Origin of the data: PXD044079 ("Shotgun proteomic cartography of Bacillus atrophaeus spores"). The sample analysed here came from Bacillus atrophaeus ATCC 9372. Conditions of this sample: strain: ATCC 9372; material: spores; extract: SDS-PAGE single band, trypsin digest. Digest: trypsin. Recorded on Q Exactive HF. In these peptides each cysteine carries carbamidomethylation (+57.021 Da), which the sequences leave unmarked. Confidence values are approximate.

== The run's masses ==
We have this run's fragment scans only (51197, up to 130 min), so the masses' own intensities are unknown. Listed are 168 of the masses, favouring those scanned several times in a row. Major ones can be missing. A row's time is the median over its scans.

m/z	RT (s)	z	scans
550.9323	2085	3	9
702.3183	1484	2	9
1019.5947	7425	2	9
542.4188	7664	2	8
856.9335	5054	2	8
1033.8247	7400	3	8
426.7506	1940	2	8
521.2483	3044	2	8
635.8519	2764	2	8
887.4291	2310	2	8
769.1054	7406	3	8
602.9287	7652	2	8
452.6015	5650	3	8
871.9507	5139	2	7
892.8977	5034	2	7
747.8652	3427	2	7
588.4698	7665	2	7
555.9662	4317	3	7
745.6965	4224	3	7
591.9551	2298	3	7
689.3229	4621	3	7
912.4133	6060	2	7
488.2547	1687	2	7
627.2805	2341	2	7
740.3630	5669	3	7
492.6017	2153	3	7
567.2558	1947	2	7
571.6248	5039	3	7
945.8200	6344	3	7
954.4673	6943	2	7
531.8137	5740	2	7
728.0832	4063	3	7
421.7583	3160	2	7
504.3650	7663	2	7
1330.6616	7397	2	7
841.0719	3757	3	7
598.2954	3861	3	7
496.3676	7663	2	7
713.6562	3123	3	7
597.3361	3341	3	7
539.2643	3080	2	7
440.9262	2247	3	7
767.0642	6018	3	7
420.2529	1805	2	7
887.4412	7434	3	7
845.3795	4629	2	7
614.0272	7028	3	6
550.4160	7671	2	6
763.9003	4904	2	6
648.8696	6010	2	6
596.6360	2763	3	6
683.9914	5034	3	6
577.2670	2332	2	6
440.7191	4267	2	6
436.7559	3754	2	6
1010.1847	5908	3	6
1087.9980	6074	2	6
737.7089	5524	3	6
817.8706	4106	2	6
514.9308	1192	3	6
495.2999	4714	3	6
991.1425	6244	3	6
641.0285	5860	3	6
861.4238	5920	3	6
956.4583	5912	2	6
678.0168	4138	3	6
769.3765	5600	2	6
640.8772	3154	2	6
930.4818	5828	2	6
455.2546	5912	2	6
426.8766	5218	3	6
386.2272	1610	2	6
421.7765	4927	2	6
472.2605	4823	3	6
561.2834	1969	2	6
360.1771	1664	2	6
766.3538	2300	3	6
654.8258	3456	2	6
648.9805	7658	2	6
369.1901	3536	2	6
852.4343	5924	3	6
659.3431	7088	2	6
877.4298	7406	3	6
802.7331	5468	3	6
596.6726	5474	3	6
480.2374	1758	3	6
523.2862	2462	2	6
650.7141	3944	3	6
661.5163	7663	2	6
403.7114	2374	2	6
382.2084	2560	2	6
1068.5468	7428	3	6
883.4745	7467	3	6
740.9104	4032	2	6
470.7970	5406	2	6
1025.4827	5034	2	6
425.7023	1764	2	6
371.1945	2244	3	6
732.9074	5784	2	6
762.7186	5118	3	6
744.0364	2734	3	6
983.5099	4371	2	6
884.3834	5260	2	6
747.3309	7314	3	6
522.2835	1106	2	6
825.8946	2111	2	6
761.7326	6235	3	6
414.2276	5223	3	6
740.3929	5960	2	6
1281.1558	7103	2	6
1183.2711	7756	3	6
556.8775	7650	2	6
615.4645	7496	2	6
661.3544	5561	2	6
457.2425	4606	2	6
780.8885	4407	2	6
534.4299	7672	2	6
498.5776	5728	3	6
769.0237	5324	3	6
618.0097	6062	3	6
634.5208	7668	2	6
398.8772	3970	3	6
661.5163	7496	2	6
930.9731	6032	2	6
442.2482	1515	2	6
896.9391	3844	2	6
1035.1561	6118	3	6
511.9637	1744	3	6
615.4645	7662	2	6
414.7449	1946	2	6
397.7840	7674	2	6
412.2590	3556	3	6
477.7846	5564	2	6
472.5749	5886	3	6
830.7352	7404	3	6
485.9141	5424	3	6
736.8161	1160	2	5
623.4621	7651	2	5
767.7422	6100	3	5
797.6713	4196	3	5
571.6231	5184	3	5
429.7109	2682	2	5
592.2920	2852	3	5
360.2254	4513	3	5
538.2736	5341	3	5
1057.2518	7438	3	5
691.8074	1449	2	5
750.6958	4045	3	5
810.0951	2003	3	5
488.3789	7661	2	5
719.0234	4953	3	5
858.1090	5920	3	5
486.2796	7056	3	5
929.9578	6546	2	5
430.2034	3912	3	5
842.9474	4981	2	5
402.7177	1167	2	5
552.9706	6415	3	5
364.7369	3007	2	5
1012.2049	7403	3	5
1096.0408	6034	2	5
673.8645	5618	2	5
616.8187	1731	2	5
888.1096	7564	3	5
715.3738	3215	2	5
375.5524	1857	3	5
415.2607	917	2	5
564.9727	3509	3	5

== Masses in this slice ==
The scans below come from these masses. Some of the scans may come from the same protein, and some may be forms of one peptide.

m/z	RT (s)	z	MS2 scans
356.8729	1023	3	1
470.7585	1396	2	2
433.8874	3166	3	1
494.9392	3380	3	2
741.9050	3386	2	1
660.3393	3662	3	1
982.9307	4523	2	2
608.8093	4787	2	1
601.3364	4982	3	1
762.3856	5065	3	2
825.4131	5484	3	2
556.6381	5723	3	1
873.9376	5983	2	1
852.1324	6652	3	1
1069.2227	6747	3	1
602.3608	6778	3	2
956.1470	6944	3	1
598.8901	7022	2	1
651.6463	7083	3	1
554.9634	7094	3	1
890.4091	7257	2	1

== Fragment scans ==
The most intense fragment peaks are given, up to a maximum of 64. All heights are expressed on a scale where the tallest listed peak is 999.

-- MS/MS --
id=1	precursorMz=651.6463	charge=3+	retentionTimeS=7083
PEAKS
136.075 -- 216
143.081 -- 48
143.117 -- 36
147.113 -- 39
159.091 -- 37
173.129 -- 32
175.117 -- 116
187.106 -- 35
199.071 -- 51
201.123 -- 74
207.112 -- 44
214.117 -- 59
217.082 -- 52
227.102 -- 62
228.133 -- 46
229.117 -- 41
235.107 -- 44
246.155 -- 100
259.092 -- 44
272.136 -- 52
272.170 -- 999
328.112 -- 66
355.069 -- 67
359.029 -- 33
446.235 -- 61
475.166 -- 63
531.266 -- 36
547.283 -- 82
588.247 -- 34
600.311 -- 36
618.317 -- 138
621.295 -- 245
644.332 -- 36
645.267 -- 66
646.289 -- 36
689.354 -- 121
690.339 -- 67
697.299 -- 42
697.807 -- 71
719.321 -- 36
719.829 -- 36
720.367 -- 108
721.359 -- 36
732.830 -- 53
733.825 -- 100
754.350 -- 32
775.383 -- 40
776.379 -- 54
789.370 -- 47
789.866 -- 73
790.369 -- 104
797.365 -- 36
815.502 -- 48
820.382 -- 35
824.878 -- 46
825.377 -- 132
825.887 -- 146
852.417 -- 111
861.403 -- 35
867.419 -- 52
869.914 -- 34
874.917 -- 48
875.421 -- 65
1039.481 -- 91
Possible identities:
  DTEELGIGVGDFVSFDPR - 99%
Peak labels:
m/z 175.117: y1
m/z 272.170: y2
m/z 621.295: y5
m/z 720.367: y6
m/z 867.419: y7
m/z 1039.481: y9
m/z 217.082: b2
m/z 475.166: b4
m/z 588.247: b5
m/z 645.267: b6
m/z 199.071: b2-H2O
m/z 328.112: b3-H2O
m/z 797.365: b8-H2O
m/z 214.117: int GVG
m/z 228.133: int GIG

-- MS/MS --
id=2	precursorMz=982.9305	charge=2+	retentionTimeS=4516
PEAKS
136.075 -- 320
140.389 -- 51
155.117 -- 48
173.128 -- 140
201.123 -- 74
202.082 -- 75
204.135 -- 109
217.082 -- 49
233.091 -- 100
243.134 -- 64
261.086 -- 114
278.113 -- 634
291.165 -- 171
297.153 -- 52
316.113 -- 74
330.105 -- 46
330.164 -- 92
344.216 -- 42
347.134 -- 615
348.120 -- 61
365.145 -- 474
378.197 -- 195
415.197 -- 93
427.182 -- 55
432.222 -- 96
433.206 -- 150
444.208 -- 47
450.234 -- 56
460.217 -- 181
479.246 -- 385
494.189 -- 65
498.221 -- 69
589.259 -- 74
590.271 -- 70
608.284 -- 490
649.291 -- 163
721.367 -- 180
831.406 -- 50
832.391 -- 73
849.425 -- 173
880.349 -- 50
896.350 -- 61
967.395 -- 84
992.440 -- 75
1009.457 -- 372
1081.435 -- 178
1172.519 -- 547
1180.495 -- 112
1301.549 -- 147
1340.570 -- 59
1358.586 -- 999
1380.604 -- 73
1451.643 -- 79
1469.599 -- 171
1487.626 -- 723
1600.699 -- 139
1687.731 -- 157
Possible identities:
  YNSIEGEYCQIETSSGK - 99%
Peak labels:
m/z 204.135: y2
m/z 291.165: y3
m/z 378.197: y4
m/z 479.246: y5
m/z 608.284: y6
m/z 721.367: y7
m/z 849.425: y8
m/z 1009.457: y9
m/z 1172.519: y10
m/z 1301.549: y11
m/z 1358.586: y12
m/z 1487.626: y13
m/z 1600.699: y14
m/z 1687.731: y15
m/z 278.113: b2
m/z 365.145: b3
m/z 590.271: y6-H2O
m/z 831.406: y8-H2O
m/z 832.391: y8-NH3
m/z 992.440: y9-NH3
m/z 261.086: b2-NH3
m/z 347.134: b3-H2O
m/z 348.120: b3-NH3
m/z 460.217: b4-H2O
m/z 589.259: b5-H2O
m/z 1469.599: b12-NH3
m/z 173.128: int SI-CO
m/z 201.123: int SI
m/z 202.082: int NS
m/z 243.134: int IE
m/z 316.113: int EGE
m/z 330.164: int SIE
m/z 444.208: int NSIE
m/z 136.075: imm(Y)

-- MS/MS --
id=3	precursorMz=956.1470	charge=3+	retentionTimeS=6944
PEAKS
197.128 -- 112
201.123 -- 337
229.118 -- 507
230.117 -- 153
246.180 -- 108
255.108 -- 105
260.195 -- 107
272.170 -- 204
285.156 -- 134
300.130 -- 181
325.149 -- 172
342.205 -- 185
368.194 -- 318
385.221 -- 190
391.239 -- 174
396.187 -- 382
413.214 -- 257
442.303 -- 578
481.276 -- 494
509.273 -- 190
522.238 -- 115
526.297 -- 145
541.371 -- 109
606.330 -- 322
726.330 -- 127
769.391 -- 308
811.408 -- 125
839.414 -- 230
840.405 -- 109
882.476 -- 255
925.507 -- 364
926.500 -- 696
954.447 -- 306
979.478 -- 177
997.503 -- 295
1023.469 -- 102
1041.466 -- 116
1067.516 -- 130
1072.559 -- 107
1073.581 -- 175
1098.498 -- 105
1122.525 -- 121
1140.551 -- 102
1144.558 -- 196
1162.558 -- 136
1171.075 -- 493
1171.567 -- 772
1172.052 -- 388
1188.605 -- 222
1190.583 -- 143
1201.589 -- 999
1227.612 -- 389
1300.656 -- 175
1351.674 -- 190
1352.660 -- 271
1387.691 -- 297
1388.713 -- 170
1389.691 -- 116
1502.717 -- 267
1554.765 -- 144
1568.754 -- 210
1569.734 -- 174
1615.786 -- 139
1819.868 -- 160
Possible identities:
  GAGNLLGAQQHGFIDSVGFDLYSQMLK - 99%
Peak labels:
m/z 260.195: y2
m/z 391.239: y3
m/z 606.330: y5
m/z 769.391: y6
m/z 882.476: y7
m/z 997.503: y8
m/z 1144.558: y9
m/z 1201.589: y10
m/z 1300.656: y11
m/z 1387.691: y12
m/z 1502.717: y13
m/z 1615.786: y14
m/z 1819.868: y16
m/z 1171.075: y21++
m/z 1227.612: y22++
m/z 300.130: b4
m/z 413.214: b5
m/z 526.297: b6
m/z 979.478: y8-H2O
m/z 1162.558: y21-NH3++
m/z 396.187: b5-NH3
m/z 509.273: b6-NH3
m/z 1122.525: b22-NH3++
m/z 385.221: a5
m/z 201.123: int ID-CO
m/z 229.118: int ID
m/z 285.156: int GNL
m/z 1171.567: y21++ isotope

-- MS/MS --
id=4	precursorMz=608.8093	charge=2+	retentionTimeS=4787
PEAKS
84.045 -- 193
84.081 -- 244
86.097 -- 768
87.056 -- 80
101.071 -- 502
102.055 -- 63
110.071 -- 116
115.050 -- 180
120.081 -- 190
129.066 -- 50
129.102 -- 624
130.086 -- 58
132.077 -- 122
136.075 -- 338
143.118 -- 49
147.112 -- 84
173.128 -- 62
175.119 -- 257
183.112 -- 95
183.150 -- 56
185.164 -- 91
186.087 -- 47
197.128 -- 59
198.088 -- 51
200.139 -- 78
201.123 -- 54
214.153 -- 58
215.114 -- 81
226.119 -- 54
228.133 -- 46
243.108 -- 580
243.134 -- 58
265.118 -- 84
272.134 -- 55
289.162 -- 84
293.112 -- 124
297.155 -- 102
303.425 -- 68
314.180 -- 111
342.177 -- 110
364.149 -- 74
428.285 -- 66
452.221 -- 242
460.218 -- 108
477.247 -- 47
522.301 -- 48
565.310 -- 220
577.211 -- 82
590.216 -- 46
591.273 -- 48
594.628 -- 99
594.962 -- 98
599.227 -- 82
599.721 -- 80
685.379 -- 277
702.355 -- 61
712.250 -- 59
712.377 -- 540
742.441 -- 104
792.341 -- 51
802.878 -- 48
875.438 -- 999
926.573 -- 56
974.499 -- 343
Possible identities:
  GGQVYFLYNR - 99%
Peak labels:
m/z 175.119: y1
m/z 289.162: y2
m/z 452.221: y3
m/z 565.310: y4
m/z 712.377: y5
m/z 875.438: y6
m/z 974.499: y7
m/z 115.050: b2
m/z 243.108: b3
m/z 342.177: b4
m/z 272.134: y2-NH3
m/z 87.056: a2
m/z 215.114: a3
m/z 314.180: a4
m/z 186.087: int GQ
m/z 200.139: int QV-CO
m/z 228.133: int QV
m/z 84.045: imm(Q-NH3)
m/z 86.097: imm(L/I)
m/z 101.071: imm(Q)
m/z 120.081: imm(F)
m/z 136.075: imm(Y)

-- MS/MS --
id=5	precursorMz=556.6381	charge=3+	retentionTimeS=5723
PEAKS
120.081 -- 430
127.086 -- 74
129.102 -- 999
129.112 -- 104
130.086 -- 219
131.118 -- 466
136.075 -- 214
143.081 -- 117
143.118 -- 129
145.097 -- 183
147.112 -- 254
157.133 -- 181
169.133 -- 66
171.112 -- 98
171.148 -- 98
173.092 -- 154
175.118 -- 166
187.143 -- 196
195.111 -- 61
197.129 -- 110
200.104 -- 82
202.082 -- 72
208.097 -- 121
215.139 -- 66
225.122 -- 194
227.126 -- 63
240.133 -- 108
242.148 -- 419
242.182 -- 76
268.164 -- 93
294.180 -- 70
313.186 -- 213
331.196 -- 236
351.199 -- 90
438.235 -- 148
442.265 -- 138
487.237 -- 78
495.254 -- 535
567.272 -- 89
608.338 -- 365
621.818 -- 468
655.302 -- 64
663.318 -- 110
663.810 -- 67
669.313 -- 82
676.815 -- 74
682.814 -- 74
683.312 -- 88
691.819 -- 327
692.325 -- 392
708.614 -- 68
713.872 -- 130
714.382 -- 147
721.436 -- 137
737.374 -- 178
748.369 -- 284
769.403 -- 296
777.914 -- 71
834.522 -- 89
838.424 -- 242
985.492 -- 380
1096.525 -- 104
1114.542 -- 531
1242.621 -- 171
Possible identities:
  LQAIKEFTELGSGFK - 99%
Peak labels:
m/z 147.112: y1
m/z 294.180: y2
m/z 351.199: y3
m/z 438.235: y4
m/z 495.254: y5
m/z 608.338: y6
m/z 737.374: y7
m/z 838.424: y8
m/z 985.492: y9
m/z 1114.542: y10
m/z 1242.621: y11
m/z 621.818: y11++
m/z 713.872: y13++
m/z 777.914: y14++
m/z 242.148: b2
m/z 313.186: b3
m/z 129.102: y1-H2O
m/z 130.086: y1-NH3
m/z 1096.525: y10-H2O
m/z 769.403: y14-NH3++
m/z 225.122: b2-NH3
m/z 143.118: int LG-CO
m/z 171.112: int LG
m/z 202.082: int GSG
m/z 442.265: int AIKE
m/z 120.081: imm(F)

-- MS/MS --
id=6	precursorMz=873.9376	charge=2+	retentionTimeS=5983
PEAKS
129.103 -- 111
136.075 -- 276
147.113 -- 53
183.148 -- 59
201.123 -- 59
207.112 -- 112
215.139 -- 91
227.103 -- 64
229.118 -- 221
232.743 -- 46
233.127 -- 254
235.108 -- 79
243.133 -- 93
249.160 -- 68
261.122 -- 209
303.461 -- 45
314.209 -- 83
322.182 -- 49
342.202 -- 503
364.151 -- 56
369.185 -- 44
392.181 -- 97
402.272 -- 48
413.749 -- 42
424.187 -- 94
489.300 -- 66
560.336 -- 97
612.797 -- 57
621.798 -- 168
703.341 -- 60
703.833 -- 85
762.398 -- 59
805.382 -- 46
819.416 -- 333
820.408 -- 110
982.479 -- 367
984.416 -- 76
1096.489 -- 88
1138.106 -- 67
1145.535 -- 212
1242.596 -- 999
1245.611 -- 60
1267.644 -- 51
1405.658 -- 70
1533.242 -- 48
Possible identities:
  LDIYPYYGSDASAAIK - 99%
Peak labels:
m/z 147.113: y1
m/z 402.272: y4
m/z 489.300: y5
m/z 560.336: y6
m/z 762.398: y8
m/z 819.416: y9
m/z 982.479: y10
m/z 1145.535: y11
m/z 1242.596: y12
m/z 621.798: y12++
m/z 1405.658: y13
m/z 703.341: y13++
m/z 229.118: b2
m/z 342.202: b3
m/z 129.103: y1-H2O
m/z 612.797: y12-H2O++
m/z 201.123: a2
m/z 314.209: a3
m/z 233.127: int YP-CO
m/z 261.122: int YP
m/z 392.181: int DIY
m/z 424.187: int YPY
m/z 136.075: imm(Y)

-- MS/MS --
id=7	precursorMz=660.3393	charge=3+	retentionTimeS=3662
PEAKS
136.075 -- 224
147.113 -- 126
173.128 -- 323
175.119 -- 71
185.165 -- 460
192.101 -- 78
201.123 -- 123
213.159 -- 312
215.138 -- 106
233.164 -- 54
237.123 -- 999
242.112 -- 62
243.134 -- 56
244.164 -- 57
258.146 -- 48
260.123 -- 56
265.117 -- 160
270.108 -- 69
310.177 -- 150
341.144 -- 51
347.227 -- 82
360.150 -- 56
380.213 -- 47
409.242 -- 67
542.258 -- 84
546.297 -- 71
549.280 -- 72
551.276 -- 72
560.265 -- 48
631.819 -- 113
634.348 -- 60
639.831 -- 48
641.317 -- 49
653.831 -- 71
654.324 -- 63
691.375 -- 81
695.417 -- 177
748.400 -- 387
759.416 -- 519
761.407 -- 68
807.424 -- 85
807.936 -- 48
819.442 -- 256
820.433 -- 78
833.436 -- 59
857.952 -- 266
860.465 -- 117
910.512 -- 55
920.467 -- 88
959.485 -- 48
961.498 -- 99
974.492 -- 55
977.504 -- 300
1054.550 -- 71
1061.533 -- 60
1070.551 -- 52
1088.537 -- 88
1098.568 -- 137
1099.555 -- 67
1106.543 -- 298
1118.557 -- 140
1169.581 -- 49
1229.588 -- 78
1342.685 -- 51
Possible identities:
  TYTGTILMHQTSVHVYK - 99%
Peak labels:
m/z 147.113: y1
m/z 310.177: y2
m/z 409.242: y3
m/z 546.297: y4
m/z 833.436: y7
m/z 961.498: y8
m/z 1098.568: y9
m/z 1229.588: y10
m/z 1342.685: y11
m/z 807.424: y14++
m/z 857.952: y15++
m/z 265.117: b2
m/z 237.123: a2
m/z 654.324: prec-H2O+++
m/z 242.112: int TGT-H2O
m/z 260.123: int TGT
m/z 136.075: imm(Y)
Likely also present: SLGSNTPINM(ox)IR, 2+, precursor 659.84. Ions: y1 175.119, b2 201.123, y4 549.280, b6 560.265, y6 759.416, y7 860.465, y9 1061.533, y10 1118.557

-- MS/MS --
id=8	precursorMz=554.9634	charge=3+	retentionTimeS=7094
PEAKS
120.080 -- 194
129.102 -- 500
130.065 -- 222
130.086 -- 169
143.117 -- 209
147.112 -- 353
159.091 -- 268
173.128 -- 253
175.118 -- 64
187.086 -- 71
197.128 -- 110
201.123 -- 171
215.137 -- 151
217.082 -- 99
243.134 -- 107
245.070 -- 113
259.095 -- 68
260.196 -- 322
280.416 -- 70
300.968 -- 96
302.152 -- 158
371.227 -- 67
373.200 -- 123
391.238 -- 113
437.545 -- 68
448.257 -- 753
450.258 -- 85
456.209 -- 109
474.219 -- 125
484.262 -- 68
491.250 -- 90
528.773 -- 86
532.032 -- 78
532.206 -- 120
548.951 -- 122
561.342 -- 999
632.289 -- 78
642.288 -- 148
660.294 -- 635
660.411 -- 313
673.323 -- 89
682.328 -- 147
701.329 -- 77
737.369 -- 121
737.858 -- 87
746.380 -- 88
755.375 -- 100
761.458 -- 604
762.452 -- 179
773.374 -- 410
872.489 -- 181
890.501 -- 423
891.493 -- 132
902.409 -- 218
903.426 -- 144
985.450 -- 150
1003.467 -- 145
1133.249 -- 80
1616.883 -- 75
Possible identities:
  KTDEWLETVLGMLK - 99%
Peak labels:
m/z 147.112: y1
m/z 260.196: y2
m/z 391.238: y3
m/z 448.257: y4
m/z 561.342: y5
m/z 660.411: y6
m/z 761.458: y7
m/z 890.501: y8
m/z 474.219: b4
m/z 660.294: b5
m/z 773.374: b6
m/z 1003.467: b8
m/z 129.102: y1-H2O
m/z 130.086: y1-NH3
m/z 872.489: y8-H2O
m/z 456.209: b4-H2O
m/z 642.288: b5-H2O
m/z 755.375: b6-H2O
m/z 173.128: int TV-CO
m/z 201.123: int TV
m/z 215.137: int LE-CO
m/z 217.082: int TD
m/z 243.134: int LE
m/z 302.152: int LGM
m/z 371.227: int TVLG
m/z 532.206: int TDEW
m/z 159.091: imm(W)

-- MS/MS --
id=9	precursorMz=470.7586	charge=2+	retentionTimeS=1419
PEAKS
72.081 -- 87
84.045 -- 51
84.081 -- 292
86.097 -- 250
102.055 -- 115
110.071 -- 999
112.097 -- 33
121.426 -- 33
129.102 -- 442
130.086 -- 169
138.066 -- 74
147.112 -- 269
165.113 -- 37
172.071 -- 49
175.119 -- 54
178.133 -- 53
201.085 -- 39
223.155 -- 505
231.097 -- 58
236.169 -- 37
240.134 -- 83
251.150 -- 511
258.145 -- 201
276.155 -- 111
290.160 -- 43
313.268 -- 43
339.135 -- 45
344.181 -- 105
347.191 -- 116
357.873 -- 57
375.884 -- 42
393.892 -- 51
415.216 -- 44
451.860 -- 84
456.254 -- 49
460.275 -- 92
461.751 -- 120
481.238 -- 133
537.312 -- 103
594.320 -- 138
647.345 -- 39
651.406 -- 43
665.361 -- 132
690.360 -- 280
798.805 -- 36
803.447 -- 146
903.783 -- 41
Possible identities:
  HLTELAEK - 99%
Peak labels:
m/z 147.112: y1
m/z 276.155: y2
m/z 347.191: y3
m/z 460.275: y4
m/z 690.360: y6
m/z 803.447: y7
m/z 251.150: b2
m/z 481.238: b4
m/z 594.320: b5
m/z 665.361: b6
m/z 129.102: y1-H2O
m/z 130.086: y1-NH3
m/z 258.145: y2-H2O
m/z 647.345: b6-H2O
m/z 223.155: a2
m/z 461.751: prec-H2O++
m/z 201.085: int AE
m/z 231.097: int TE
m/z 344.181: int LTE
m/z 415.216: int TELA
m/z 84.045: imm(E-H2O)
m/z 84.081: imm(K-NH3)
m/z 86.097: imm(L/I)
m/z 102.055: imm(E)
m/z 110.071: imm(H)

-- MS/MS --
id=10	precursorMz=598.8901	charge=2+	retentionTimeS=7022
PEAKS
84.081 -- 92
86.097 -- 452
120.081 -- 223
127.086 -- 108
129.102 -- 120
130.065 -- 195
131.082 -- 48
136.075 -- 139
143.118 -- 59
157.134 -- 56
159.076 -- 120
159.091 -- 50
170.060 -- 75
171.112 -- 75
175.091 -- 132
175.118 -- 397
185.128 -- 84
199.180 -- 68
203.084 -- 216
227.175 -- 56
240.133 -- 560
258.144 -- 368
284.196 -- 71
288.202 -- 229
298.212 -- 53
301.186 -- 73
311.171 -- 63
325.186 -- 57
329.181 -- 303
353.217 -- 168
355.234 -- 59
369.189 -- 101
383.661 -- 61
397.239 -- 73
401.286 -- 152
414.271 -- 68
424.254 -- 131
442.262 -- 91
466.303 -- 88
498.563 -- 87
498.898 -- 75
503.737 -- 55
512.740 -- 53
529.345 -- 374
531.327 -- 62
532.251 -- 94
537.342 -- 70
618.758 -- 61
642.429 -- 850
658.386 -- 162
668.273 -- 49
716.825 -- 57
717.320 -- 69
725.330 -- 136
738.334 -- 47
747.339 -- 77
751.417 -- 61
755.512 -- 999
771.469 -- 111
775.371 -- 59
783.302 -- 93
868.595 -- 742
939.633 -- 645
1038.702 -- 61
Possible identities:
  ASVALLLQLIR - 99%
Peak labels:
m/z 175.118: y1
m/z 288.202: y2
m/z 401.286: y3
m/z 529.345: y4
m/z 642.429: y5
m/z 755.512: y6
m/z 868.595: y7
m/z 939.633: y8
m/z 1038.702: y9
m/z 159.076: b2
m/z 258.144: b3
m/z 329.181: b4
m/z 442.262: b5
m/z 240.133: b3-H2O
m/z 311.171: b4-H2O
m/z 424.254: b5-H2O
m/z 537.342: b6-H2O
m/z 131.082: a2
m/z 301.186: a4
m/z 414.271: a5
m/z 143.118: int VA-CO
m/z 157.134: int AL-CO
m/z 171.112: int VA
m/z 185.128: int AL
m/z 199.180: int LL-CO
m/z 227.175: int LL
m/z 284.196: int VAL
m/z 298.212: int ALL
m/z 355.234: int LLQ
m/z 86.097: imm(L/I)

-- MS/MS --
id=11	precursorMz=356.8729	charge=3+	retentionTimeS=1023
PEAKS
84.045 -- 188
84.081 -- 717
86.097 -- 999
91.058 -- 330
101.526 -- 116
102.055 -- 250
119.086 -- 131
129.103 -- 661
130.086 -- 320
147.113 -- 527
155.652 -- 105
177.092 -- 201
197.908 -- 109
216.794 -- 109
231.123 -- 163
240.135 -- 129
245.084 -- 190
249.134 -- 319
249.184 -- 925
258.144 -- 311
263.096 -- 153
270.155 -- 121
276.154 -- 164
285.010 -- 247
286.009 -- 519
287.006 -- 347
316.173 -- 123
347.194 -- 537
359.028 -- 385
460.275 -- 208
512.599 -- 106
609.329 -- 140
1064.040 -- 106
Relative to scan 9, the neutral mass is about 128.09 Da heavier. Recurring here: scan 9's y1, y2, y3 and y4. Shifted by that mass: scan 9's b4 to 609.329 (b5 here).
Possible identities:
  KHLTELAEK - 99%
Peak labels:
m/z 147.113: y1
m/z 276.154: y2
m/z 347.194: y3
m/z 460.275: y4
m/z 609.329: b5
m/z 129.103: y1-H2O
m/z 130.086: y1-NH3
m/z 258.144: y2-H2O
m/z 249.134: b2-NH3
m/z 84.045: imm(E-H2O)
m/z 84.081: imm(K-NH3)
m/z 86.097: imm(L/I)
m/z 102.055: imm(E)

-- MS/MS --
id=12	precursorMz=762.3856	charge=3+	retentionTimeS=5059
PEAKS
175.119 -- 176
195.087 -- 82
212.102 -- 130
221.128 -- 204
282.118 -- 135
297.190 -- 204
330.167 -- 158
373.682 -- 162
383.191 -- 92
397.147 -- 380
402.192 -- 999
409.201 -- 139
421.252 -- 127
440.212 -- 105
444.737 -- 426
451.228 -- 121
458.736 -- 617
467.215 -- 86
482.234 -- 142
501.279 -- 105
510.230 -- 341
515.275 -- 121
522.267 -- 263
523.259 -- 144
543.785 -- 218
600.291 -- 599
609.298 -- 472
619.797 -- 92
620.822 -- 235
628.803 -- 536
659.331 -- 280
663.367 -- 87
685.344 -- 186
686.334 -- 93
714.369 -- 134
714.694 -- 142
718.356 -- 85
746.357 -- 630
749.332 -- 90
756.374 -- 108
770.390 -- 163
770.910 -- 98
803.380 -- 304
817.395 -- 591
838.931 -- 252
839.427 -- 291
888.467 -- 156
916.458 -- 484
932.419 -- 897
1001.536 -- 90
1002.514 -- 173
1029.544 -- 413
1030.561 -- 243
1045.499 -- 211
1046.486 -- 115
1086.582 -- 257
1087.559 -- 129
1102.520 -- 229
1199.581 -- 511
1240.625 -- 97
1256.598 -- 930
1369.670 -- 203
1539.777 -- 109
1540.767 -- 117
Possible identities:
  SGHDIVHGLIGPGIDASHAFER - 99%
Peak labels:
m/z 175.119: y1
m/z 451.228: y3
m/z 522.267: y4
m/z 659.331: y5
m/z 330.167: y5++
m/z 817.395: y7
m/z 409.201: y7++
m/z 932.419: y8
m/z 1045.499: y9
m/z 523.259: y9++
m/z 1102.520: y10
m/z 1199.581: y11
m/z 600.291: y11++
m/z 1256.598: y12
m/z 628.803: y12++
m/z 1369.670: y13
m/z 685.344: y13++
m/z 838.931: y16++
m/z 888.467: y17++
m/z 1002.514: y19++
m/z 714.369: y20+++
m/z 282.118: b3
m/z 397.147: b4
m/z 510.230: b5
m/z 609.298: b6
m/z 746.357: b7
m/z 373.682: b7++
m/z 803.380: b8
m/z 402.192: b8++
m/z 916.458: b9
m/z 458.736: b9++
m/z 1029.544: b10
m/z 515.275: b10++
m/z 1086.582: b11
m/z 543.785: b11++
m/z 1240.625: b13
m/z 620.822: b13++
m/z 1539.777: b16
m/z 770.390: b16++
m/z 619.797: y12-H2O++
m/z 482.234: a5
m/z 718.356: a7
m/z 756.374: prec-H2O+++
m/z 195.087: int GH
m/z 212.102: int GPG
m/z 383.191: int PGID
m/z 421.252: int HGLI
m/z 839.427: y16++ isotope

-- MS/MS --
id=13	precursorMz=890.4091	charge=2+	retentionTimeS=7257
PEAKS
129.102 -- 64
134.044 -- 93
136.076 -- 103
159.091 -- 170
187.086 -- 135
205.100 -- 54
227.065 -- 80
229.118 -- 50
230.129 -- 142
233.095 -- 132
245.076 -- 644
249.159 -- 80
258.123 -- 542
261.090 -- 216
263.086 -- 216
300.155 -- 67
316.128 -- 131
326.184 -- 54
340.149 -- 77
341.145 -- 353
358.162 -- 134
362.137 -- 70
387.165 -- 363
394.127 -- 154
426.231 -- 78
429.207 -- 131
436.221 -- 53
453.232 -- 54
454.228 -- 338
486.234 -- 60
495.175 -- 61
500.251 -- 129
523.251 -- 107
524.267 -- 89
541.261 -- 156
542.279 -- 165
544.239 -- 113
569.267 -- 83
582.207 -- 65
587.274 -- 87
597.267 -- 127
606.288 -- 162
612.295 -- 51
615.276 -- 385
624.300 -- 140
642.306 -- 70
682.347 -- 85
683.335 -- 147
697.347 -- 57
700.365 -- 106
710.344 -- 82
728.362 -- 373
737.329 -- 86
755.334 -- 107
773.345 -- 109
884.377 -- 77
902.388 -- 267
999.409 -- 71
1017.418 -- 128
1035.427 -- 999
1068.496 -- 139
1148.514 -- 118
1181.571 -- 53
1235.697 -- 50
Possible identities: no confident match

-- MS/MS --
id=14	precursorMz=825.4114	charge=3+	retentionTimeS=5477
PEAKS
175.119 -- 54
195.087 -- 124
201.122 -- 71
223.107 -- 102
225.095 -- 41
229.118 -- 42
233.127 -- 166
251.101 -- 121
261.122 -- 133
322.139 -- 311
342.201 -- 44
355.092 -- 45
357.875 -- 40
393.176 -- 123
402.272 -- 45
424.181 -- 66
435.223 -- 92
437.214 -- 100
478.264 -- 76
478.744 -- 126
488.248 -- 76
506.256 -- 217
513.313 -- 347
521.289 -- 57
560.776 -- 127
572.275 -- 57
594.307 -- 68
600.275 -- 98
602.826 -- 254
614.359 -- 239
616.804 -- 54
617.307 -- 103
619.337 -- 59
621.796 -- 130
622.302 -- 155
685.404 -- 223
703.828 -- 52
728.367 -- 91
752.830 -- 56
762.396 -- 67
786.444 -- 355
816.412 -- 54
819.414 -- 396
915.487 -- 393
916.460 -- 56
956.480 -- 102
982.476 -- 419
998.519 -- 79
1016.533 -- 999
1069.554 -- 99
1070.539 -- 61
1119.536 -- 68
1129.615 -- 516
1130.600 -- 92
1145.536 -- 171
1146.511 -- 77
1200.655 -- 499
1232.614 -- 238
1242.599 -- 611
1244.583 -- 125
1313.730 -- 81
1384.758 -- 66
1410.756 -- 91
Compared with scan 6, the neutral mass is about 727.35 Da heavier. The peaks in common include scan 6's y4, y8, y9, y10, y11, y12 and y12++. Shifted by that mass: that scan's b2 to 956.480 (b8 here), b3 to 1069.554 (b9 here).
Possible identities:
  HGIEYKLDIYPYYGSDASAAIK - 99%
Peak labels:
m/z 402.272: y4
m/z 762.396: y8
m/z 819.414: y9
m/z 982.476: y10
m/z 1145.536: y11
m/z 1242.599: y12
m/z 621.796: y12++
m/z 195.087: b2
m/z 437.214: b4
m/z 600.275: b5
m/z 728.367: b6
m/z 956.480: b8
m/z 478.744: b8++
m/z 1069.554: b9
m/z 1232.614: b10
m/z 342.201: int LDI
m/z 622.302: y12++ isotope

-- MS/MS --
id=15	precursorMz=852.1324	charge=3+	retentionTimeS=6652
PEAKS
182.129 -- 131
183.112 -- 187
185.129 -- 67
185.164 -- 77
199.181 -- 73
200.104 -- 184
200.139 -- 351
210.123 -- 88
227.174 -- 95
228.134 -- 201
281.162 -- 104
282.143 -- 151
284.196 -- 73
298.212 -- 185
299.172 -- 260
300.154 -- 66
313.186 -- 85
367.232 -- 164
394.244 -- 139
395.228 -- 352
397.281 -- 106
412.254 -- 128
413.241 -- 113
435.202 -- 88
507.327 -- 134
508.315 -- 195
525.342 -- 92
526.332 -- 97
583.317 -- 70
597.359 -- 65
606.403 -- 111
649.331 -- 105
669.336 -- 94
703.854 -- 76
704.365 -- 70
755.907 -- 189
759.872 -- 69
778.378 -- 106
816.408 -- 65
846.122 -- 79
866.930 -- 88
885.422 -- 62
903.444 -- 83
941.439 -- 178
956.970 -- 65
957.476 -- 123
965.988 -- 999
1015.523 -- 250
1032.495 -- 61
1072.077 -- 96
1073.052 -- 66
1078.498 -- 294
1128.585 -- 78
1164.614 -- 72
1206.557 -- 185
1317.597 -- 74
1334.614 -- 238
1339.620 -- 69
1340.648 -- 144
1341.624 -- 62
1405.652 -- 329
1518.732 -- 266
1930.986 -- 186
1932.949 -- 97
Possible identities:
  QVALLVPTTILAQQHYETIMER - 99%
Peak labels:
m/z 435.202: y3
m/z 649.331: y5
m/z 778.378: y6
m/z 941.439: y7
m/z 1078.498: y8
m/z 1206.557: y9
m/z 1334.614: y10
m/z 1405.652: y11
m/z 1518.732: y12
m/z 759.872: y12++
m/z 816.408: y13++
m/z 866.930: y14++
m/z 965.988: y16++
m/z 1015.523: y17++
m/z 228.134: b2
m/z 299.172: b3
m/z 412.254: b4
m/z 525.342: b5
m/z 1317.597: y10-NH3
m/z 957.476: y16-NH3++
m/z 210.123: b2-H2O
m/z 281.162: b3-H2O
m/z 282.143: b3-NH3
m/z 394.244: b4-H2O
m/z 395.228: b4-NH3
m/z 507.327: b5-H2O
m/z 508.315: b5-NH3
m/z 606.403: b6-H2O
m/z 200.139: a2
m/z 846.122: prec-H2O+++
m/z 185.129: int AL
m/z 199.181: int LL-CO
m/z 200.104: int AQ
m/z 227.174: int LL
m/z 284.196: int VAL
m/z 298.212: int ALL
m/z 300.154: int PTT
m/z 313.186: int LAQ
m/z 397.281: int VALL
m/z 413.241: int PTTI
m/z 597.359: int PTTILA

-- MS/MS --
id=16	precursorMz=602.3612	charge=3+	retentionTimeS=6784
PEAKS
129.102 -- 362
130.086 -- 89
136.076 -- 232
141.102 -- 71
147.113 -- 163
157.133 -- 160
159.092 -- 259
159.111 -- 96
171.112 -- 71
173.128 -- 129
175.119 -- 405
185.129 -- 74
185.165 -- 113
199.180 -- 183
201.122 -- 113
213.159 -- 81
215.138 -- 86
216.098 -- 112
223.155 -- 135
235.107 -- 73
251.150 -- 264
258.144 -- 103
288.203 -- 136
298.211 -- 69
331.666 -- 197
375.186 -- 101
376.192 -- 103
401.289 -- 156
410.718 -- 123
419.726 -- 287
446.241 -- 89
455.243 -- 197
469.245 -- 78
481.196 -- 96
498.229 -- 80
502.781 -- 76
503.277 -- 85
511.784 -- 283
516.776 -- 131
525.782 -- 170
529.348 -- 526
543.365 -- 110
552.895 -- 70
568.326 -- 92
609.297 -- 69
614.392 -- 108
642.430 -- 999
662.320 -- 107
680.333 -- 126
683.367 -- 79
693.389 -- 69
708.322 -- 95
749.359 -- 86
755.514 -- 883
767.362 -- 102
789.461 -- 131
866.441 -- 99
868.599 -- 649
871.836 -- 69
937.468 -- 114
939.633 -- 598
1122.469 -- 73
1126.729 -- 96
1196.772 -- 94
Relative to scan 10, the neutral mass is about 608.30 Da heavier. Shared peaks include that scan's y1, y2, y3, y4, y5, y6, y7 and y8. Moved by the same mass: that scan's b2 to 767.362 (b7 here), b3 to 866.441 (b8 here), b4 to 937.468 (b9 here).
Possible identities:
  HLDDKASVALLLQLIR - 99%
Peak labels:
m/z 175.119: y1
m/z 288.203: y2
m/z 401.289: y3
m/z 529.348: y4
m/z 642.430: y5
m/z 755.514: y6
m/z 868.599: y7
m/z 939.633: y8
m/z 1196.772: y11
m/z 251.150: b2
m/z 481.196: b4
m/z 609.297: b5
m/z 680.333: b6
m/z 767.362: b7
m/z 866.441: b8
m/z 937.468: b9
m/z 469.245: b9++
m/z 525.782: b10++
m/z 662.320: b6-H2O
m/z 331.666: b6-H2O++
m/z 749.359: b7-H2O
m/z 375.186: b7-H2O++
m/z 516.776: b10-H2O++
m/z 223.155: a2
m/z 157.133: int AL-CO
m/z 171.112: int VA
m/z 185.129: int AL
m/z 258.144: int ASV
m/z 298.211: int ALL

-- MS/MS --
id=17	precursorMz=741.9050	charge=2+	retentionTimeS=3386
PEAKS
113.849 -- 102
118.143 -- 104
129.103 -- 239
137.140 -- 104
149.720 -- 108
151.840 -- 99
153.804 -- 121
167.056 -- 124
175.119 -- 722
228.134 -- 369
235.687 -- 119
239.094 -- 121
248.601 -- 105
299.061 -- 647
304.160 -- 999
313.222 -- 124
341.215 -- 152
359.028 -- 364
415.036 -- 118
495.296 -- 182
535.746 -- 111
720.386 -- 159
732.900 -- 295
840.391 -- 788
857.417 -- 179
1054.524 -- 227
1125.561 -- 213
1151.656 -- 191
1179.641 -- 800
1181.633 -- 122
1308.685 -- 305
Possible identities:
  GGLIATLPGRNEER - 90%
Peak labels:
m/z 175.119: y1
m/z 304.160: y2
m/z 857.417: y7
m/z 228.134: b3
m/z 341.215: b4
m/z 1179.641: b12
m/z 1308.685: b13
m/z 840.391: y7-NH3
m/z 1054.524: y9-NH3
m/z 1125.561: y10-NH3
m/z 495.296: b6-H2O
m/z 313.222: a4
m/z 732.900: prec-H2O++

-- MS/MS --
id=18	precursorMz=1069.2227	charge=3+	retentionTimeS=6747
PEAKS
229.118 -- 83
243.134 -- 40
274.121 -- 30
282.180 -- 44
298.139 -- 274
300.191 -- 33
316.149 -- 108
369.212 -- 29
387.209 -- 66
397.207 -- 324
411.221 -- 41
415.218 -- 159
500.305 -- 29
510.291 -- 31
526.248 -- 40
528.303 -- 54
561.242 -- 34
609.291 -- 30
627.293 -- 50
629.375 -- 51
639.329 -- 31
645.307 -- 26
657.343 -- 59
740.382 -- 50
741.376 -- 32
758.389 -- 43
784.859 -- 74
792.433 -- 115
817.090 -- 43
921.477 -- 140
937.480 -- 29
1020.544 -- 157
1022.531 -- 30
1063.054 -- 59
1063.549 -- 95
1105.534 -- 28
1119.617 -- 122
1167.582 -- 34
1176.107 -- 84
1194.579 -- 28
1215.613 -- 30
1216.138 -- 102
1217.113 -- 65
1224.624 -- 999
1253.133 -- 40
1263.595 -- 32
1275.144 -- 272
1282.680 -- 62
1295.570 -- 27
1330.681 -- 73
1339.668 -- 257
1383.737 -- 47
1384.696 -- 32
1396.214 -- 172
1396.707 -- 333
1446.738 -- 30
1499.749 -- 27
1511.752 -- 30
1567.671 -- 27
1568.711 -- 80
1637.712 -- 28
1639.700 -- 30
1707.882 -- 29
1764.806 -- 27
Possible identities:
  DLSVIETPPENRFPVQTYVVEYNGALVR - 99%
Peak labels:
m/z 629.375: y6
m/z 792.433: y7
m/z 921.477: y8
m/z 1020.544: y9
m/z 1119.617: y10
m/z 1282.680: y11
m/z 1383.737: y12
m/z 1707.882: y15
m/z 1063.054: y18++
m/z 1176.107: y20++
m/z 1224.624: y21++
m/z 1275.144: y22++
m/z 1339.668: y23++
m/z 1396.214: y24++
m/z 229.118: b2
m/z 316.149: b3
m/z 415.218: b4
m/z 528.303: b5
m/z 657.343: b6
m/z 758.389: b7
m/z 1167.582: y20-NH3++
m/z 1215.613: y21-H2O++
m/z 1216.138: y21-NH3++
m/z 1330.681: y23-H2O++
m/z 298.139: b3-H2O
m/z 397.207: b4-H2O
m/z 510.291: b5-H2O
m/z 639.329: b6-H2O
m/z 740.382: b7-H2O
m/z 741.376: b13-NH3++
m/z 500.305: a5
m/z 1063.549: prec-NH3+++
m/z 243.134: int IE
m/z 282.180: int LSV-H2O
m/z 300.191: int LSV
m/z 1396.707: y24++ isotope

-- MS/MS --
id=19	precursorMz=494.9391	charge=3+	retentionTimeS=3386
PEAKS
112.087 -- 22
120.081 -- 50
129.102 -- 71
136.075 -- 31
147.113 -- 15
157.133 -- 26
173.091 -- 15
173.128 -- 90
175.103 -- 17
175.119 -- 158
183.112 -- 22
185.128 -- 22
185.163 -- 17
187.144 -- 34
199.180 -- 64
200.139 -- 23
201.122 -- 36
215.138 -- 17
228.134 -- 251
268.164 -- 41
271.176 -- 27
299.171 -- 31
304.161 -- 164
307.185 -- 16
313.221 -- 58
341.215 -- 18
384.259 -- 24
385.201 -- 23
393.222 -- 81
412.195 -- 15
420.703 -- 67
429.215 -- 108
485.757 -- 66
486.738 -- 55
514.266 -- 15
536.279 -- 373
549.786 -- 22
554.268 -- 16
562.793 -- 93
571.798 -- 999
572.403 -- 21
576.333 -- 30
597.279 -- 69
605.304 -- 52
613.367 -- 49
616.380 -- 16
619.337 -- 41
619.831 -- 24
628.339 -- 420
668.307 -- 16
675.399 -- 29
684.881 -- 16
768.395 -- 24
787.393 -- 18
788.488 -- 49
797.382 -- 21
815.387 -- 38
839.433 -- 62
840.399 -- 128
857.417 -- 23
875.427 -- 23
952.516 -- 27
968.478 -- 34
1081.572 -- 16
The same neutral mass as scan 17, in a different charge state and at about the same time. The peaks in common include scan 17's b3, b4, y1, y2 and y7.
Possible identities:
  GGLIATLPGRNEER - 99%
Peak labels:
m/z 175.119: y1
m/z 304.161: y2
m/z 857.417: y7
m/z 429.215: y7++
m/z 485.757: y8++
m/z 536.279: y9++
m/z 571.798: y10++
m/z 628.339: y11++
m/z 684.881: y12++
m/z 228.134: b3
m/z 341.215: b4
m/z 840.399: y7-NH3
m/z 420.703: y7-NH3++
m/z 562.793: y10-H2O++
m/z 619.337: y11-H2O++
m/z 619.831: y11-NH3++
m/z 200.139: a3
m/z 313.221: a4
m/z 157.133: int IA-CO
m/z 173.091: int AT
m/z 185.128: int IA
m/z 187.144: int TL-CO
m/z 215.138: int TL
m/z 268.164: int LPG
m/z 554.268: int PGRNE
m/z 112.087: imm(R-NH3)

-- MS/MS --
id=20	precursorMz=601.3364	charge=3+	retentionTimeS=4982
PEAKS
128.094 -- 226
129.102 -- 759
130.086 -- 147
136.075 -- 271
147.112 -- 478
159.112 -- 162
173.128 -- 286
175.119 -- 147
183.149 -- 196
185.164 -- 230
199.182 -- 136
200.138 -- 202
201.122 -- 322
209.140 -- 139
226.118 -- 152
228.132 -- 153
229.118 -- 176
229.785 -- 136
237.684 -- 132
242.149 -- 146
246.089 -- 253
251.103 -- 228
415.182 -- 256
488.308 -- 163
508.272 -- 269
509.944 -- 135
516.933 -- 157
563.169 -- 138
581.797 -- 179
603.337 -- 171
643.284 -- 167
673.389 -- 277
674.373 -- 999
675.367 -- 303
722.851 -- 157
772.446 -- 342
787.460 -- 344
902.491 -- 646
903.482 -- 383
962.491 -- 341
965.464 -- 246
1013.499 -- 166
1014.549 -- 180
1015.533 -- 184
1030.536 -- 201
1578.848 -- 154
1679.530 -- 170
Possible identities:
  KKVETSVQDIADDLIK - 99%
Peak labels:
m/z 147.112: y1
m/z 488.308: y4
m/z 603.337: y5
m/z 674.373: y6
m/z 787.460: y7
m/z 902.491: y8
m/z 1030.536: y9
m/z 129.102: b2++
m/z 673.389: b6
m/z 772.446: b7
m/z 1015.533: b9
m/z 508.272: b9++
m/z 130.086: y1-NH3
m/z 1013.499: y9-NH3
m/z 200.138: int VQ-CO
m/z 201.122: int VE-CO
m/z 228.132: int VQ
m/z 229.118: int VE
m/z 415.182: int DIAD

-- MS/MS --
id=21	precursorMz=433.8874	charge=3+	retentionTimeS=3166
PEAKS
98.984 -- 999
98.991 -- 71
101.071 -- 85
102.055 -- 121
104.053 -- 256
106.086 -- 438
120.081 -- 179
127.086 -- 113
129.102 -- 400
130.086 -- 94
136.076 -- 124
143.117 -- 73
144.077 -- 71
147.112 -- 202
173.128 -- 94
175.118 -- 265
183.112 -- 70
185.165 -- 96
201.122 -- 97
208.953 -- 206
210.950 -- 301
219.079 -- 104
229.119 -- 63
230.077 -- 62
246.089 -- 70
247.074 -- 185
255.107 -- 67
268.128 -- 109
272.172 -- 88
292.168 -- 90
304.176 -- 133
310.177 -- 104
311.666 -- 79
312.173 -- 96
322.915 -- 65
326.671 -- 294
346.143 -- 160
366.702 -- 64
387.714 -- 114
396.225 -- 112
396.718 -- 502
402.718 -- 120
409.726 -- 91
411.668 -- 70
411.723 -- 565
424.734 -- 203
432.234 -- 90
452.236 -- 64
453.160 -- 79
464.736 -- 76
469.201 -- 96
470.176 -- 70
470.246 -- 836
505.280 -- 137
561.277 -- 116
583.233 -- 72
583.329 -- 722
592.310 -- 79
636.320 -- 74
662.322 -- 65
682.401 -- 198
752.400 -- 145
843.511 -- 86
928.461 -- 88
Possible identities:
  NGTVDMVIGTHR - 99%
Peak labels:
m/z 175.118: y1
m/z 312.173: y2
m/z 470.246: y4
m/z 583.329: y5
m/z 292.168: y5++
m/z 682.401: y6
m/z 928.461: y8
m/z 464.736: y8++
m/z 452.236: y4-H2O
m/z 255.107: b3-H2O
m/z 469.201: b5-H2O
m/z 144.077: a2
m/z 346.143: int VDM
m/z 104.053: imm(M)

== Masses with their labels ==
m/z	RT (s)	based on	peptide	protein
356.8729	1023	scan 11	KHLTELAEK	Endoglucanase (A0ABM5LUB2)
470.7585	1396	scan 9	HLTELAEK	Endoglucanase (A0ABM5LUB2)
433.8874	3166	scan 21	NGTVDMVIGTHR	mfd
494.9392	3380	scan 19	GGLIATLPGRNEER	Endoglucanase (A0ABM5LUB2)
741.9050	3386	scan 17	GGLIATLPGRNEER	Endoglucanase (A0ABM5LUB2)
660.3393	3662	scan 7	TYTGTILMHQTSVHVYK	Endoglucanase (A0ABM5LUB2)
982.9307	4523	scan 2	YNSIEGEYCQIETSSGK	Endoglucanase (A0ABM5LUB2)
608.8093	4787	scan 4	GGQVYFLYNR	mfd
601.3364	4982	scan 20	KKVETSVQDIADDLIK	mfd
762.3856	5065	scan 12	SGHDIVHGLIGPGIDASHAFER	Endoglucanase (A0ABM5LUB2)
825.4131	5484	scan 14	HGIEYKLDIYPYYGSDASAAIK	Endoglucanase (A0ABM5LUB2)
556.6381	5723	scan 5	LQAIKEFTELGSGFK	mfd
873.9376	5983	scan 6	LDIYPYYGSDASAAIK	Endoglucanase (A0ABM5LUB2)
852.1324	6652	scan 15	QVALLVPTTILAQQHYETIMER	mfd
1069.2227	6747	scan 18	DLSVIETPPENRFPVQTYVVEYNGALVR	mfd
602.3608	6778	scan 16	HLDDKASVALLLQLIR	Endoglucanase (A0ABM5LUB2)
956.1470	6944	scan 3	GAGNLLGAQQHGFIDSVGFDLYSQMLK	mfd
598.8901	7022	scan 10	ASVALLLQLIR	Endoglucanase (A0ABM5LUB2)
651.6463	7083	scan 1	DTEELGIGVGDFVSFDPR	Endoglucanase (A0ABM5LUB2)
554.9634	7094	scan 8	KTDEWLETVLGMLK	mfd
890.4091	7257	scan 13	no label	-

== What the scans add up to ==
- Scans 1, 2, 6, 7, 9, 10, 11, 12, 14, 16, 17 and 19: 11 peptides of Endoglucanase (BATR1942_02720, A0ABM5LUB2). These scans cover residues 48-61, 95-128, 153-170, 183-198 and 272-324 of its 346 residues.
- Scans 3, 4, 5, 8, 15, 18, 20 and 21: 8 peptides of Transcription-repair-coupling factor (mfd, A0ABN3ZH94). These scans cover residues 578-593, 674-695, 724-735, 795-822, 832-841, 953-967, 977-1003 and 1151-1164 of its 1177 residues.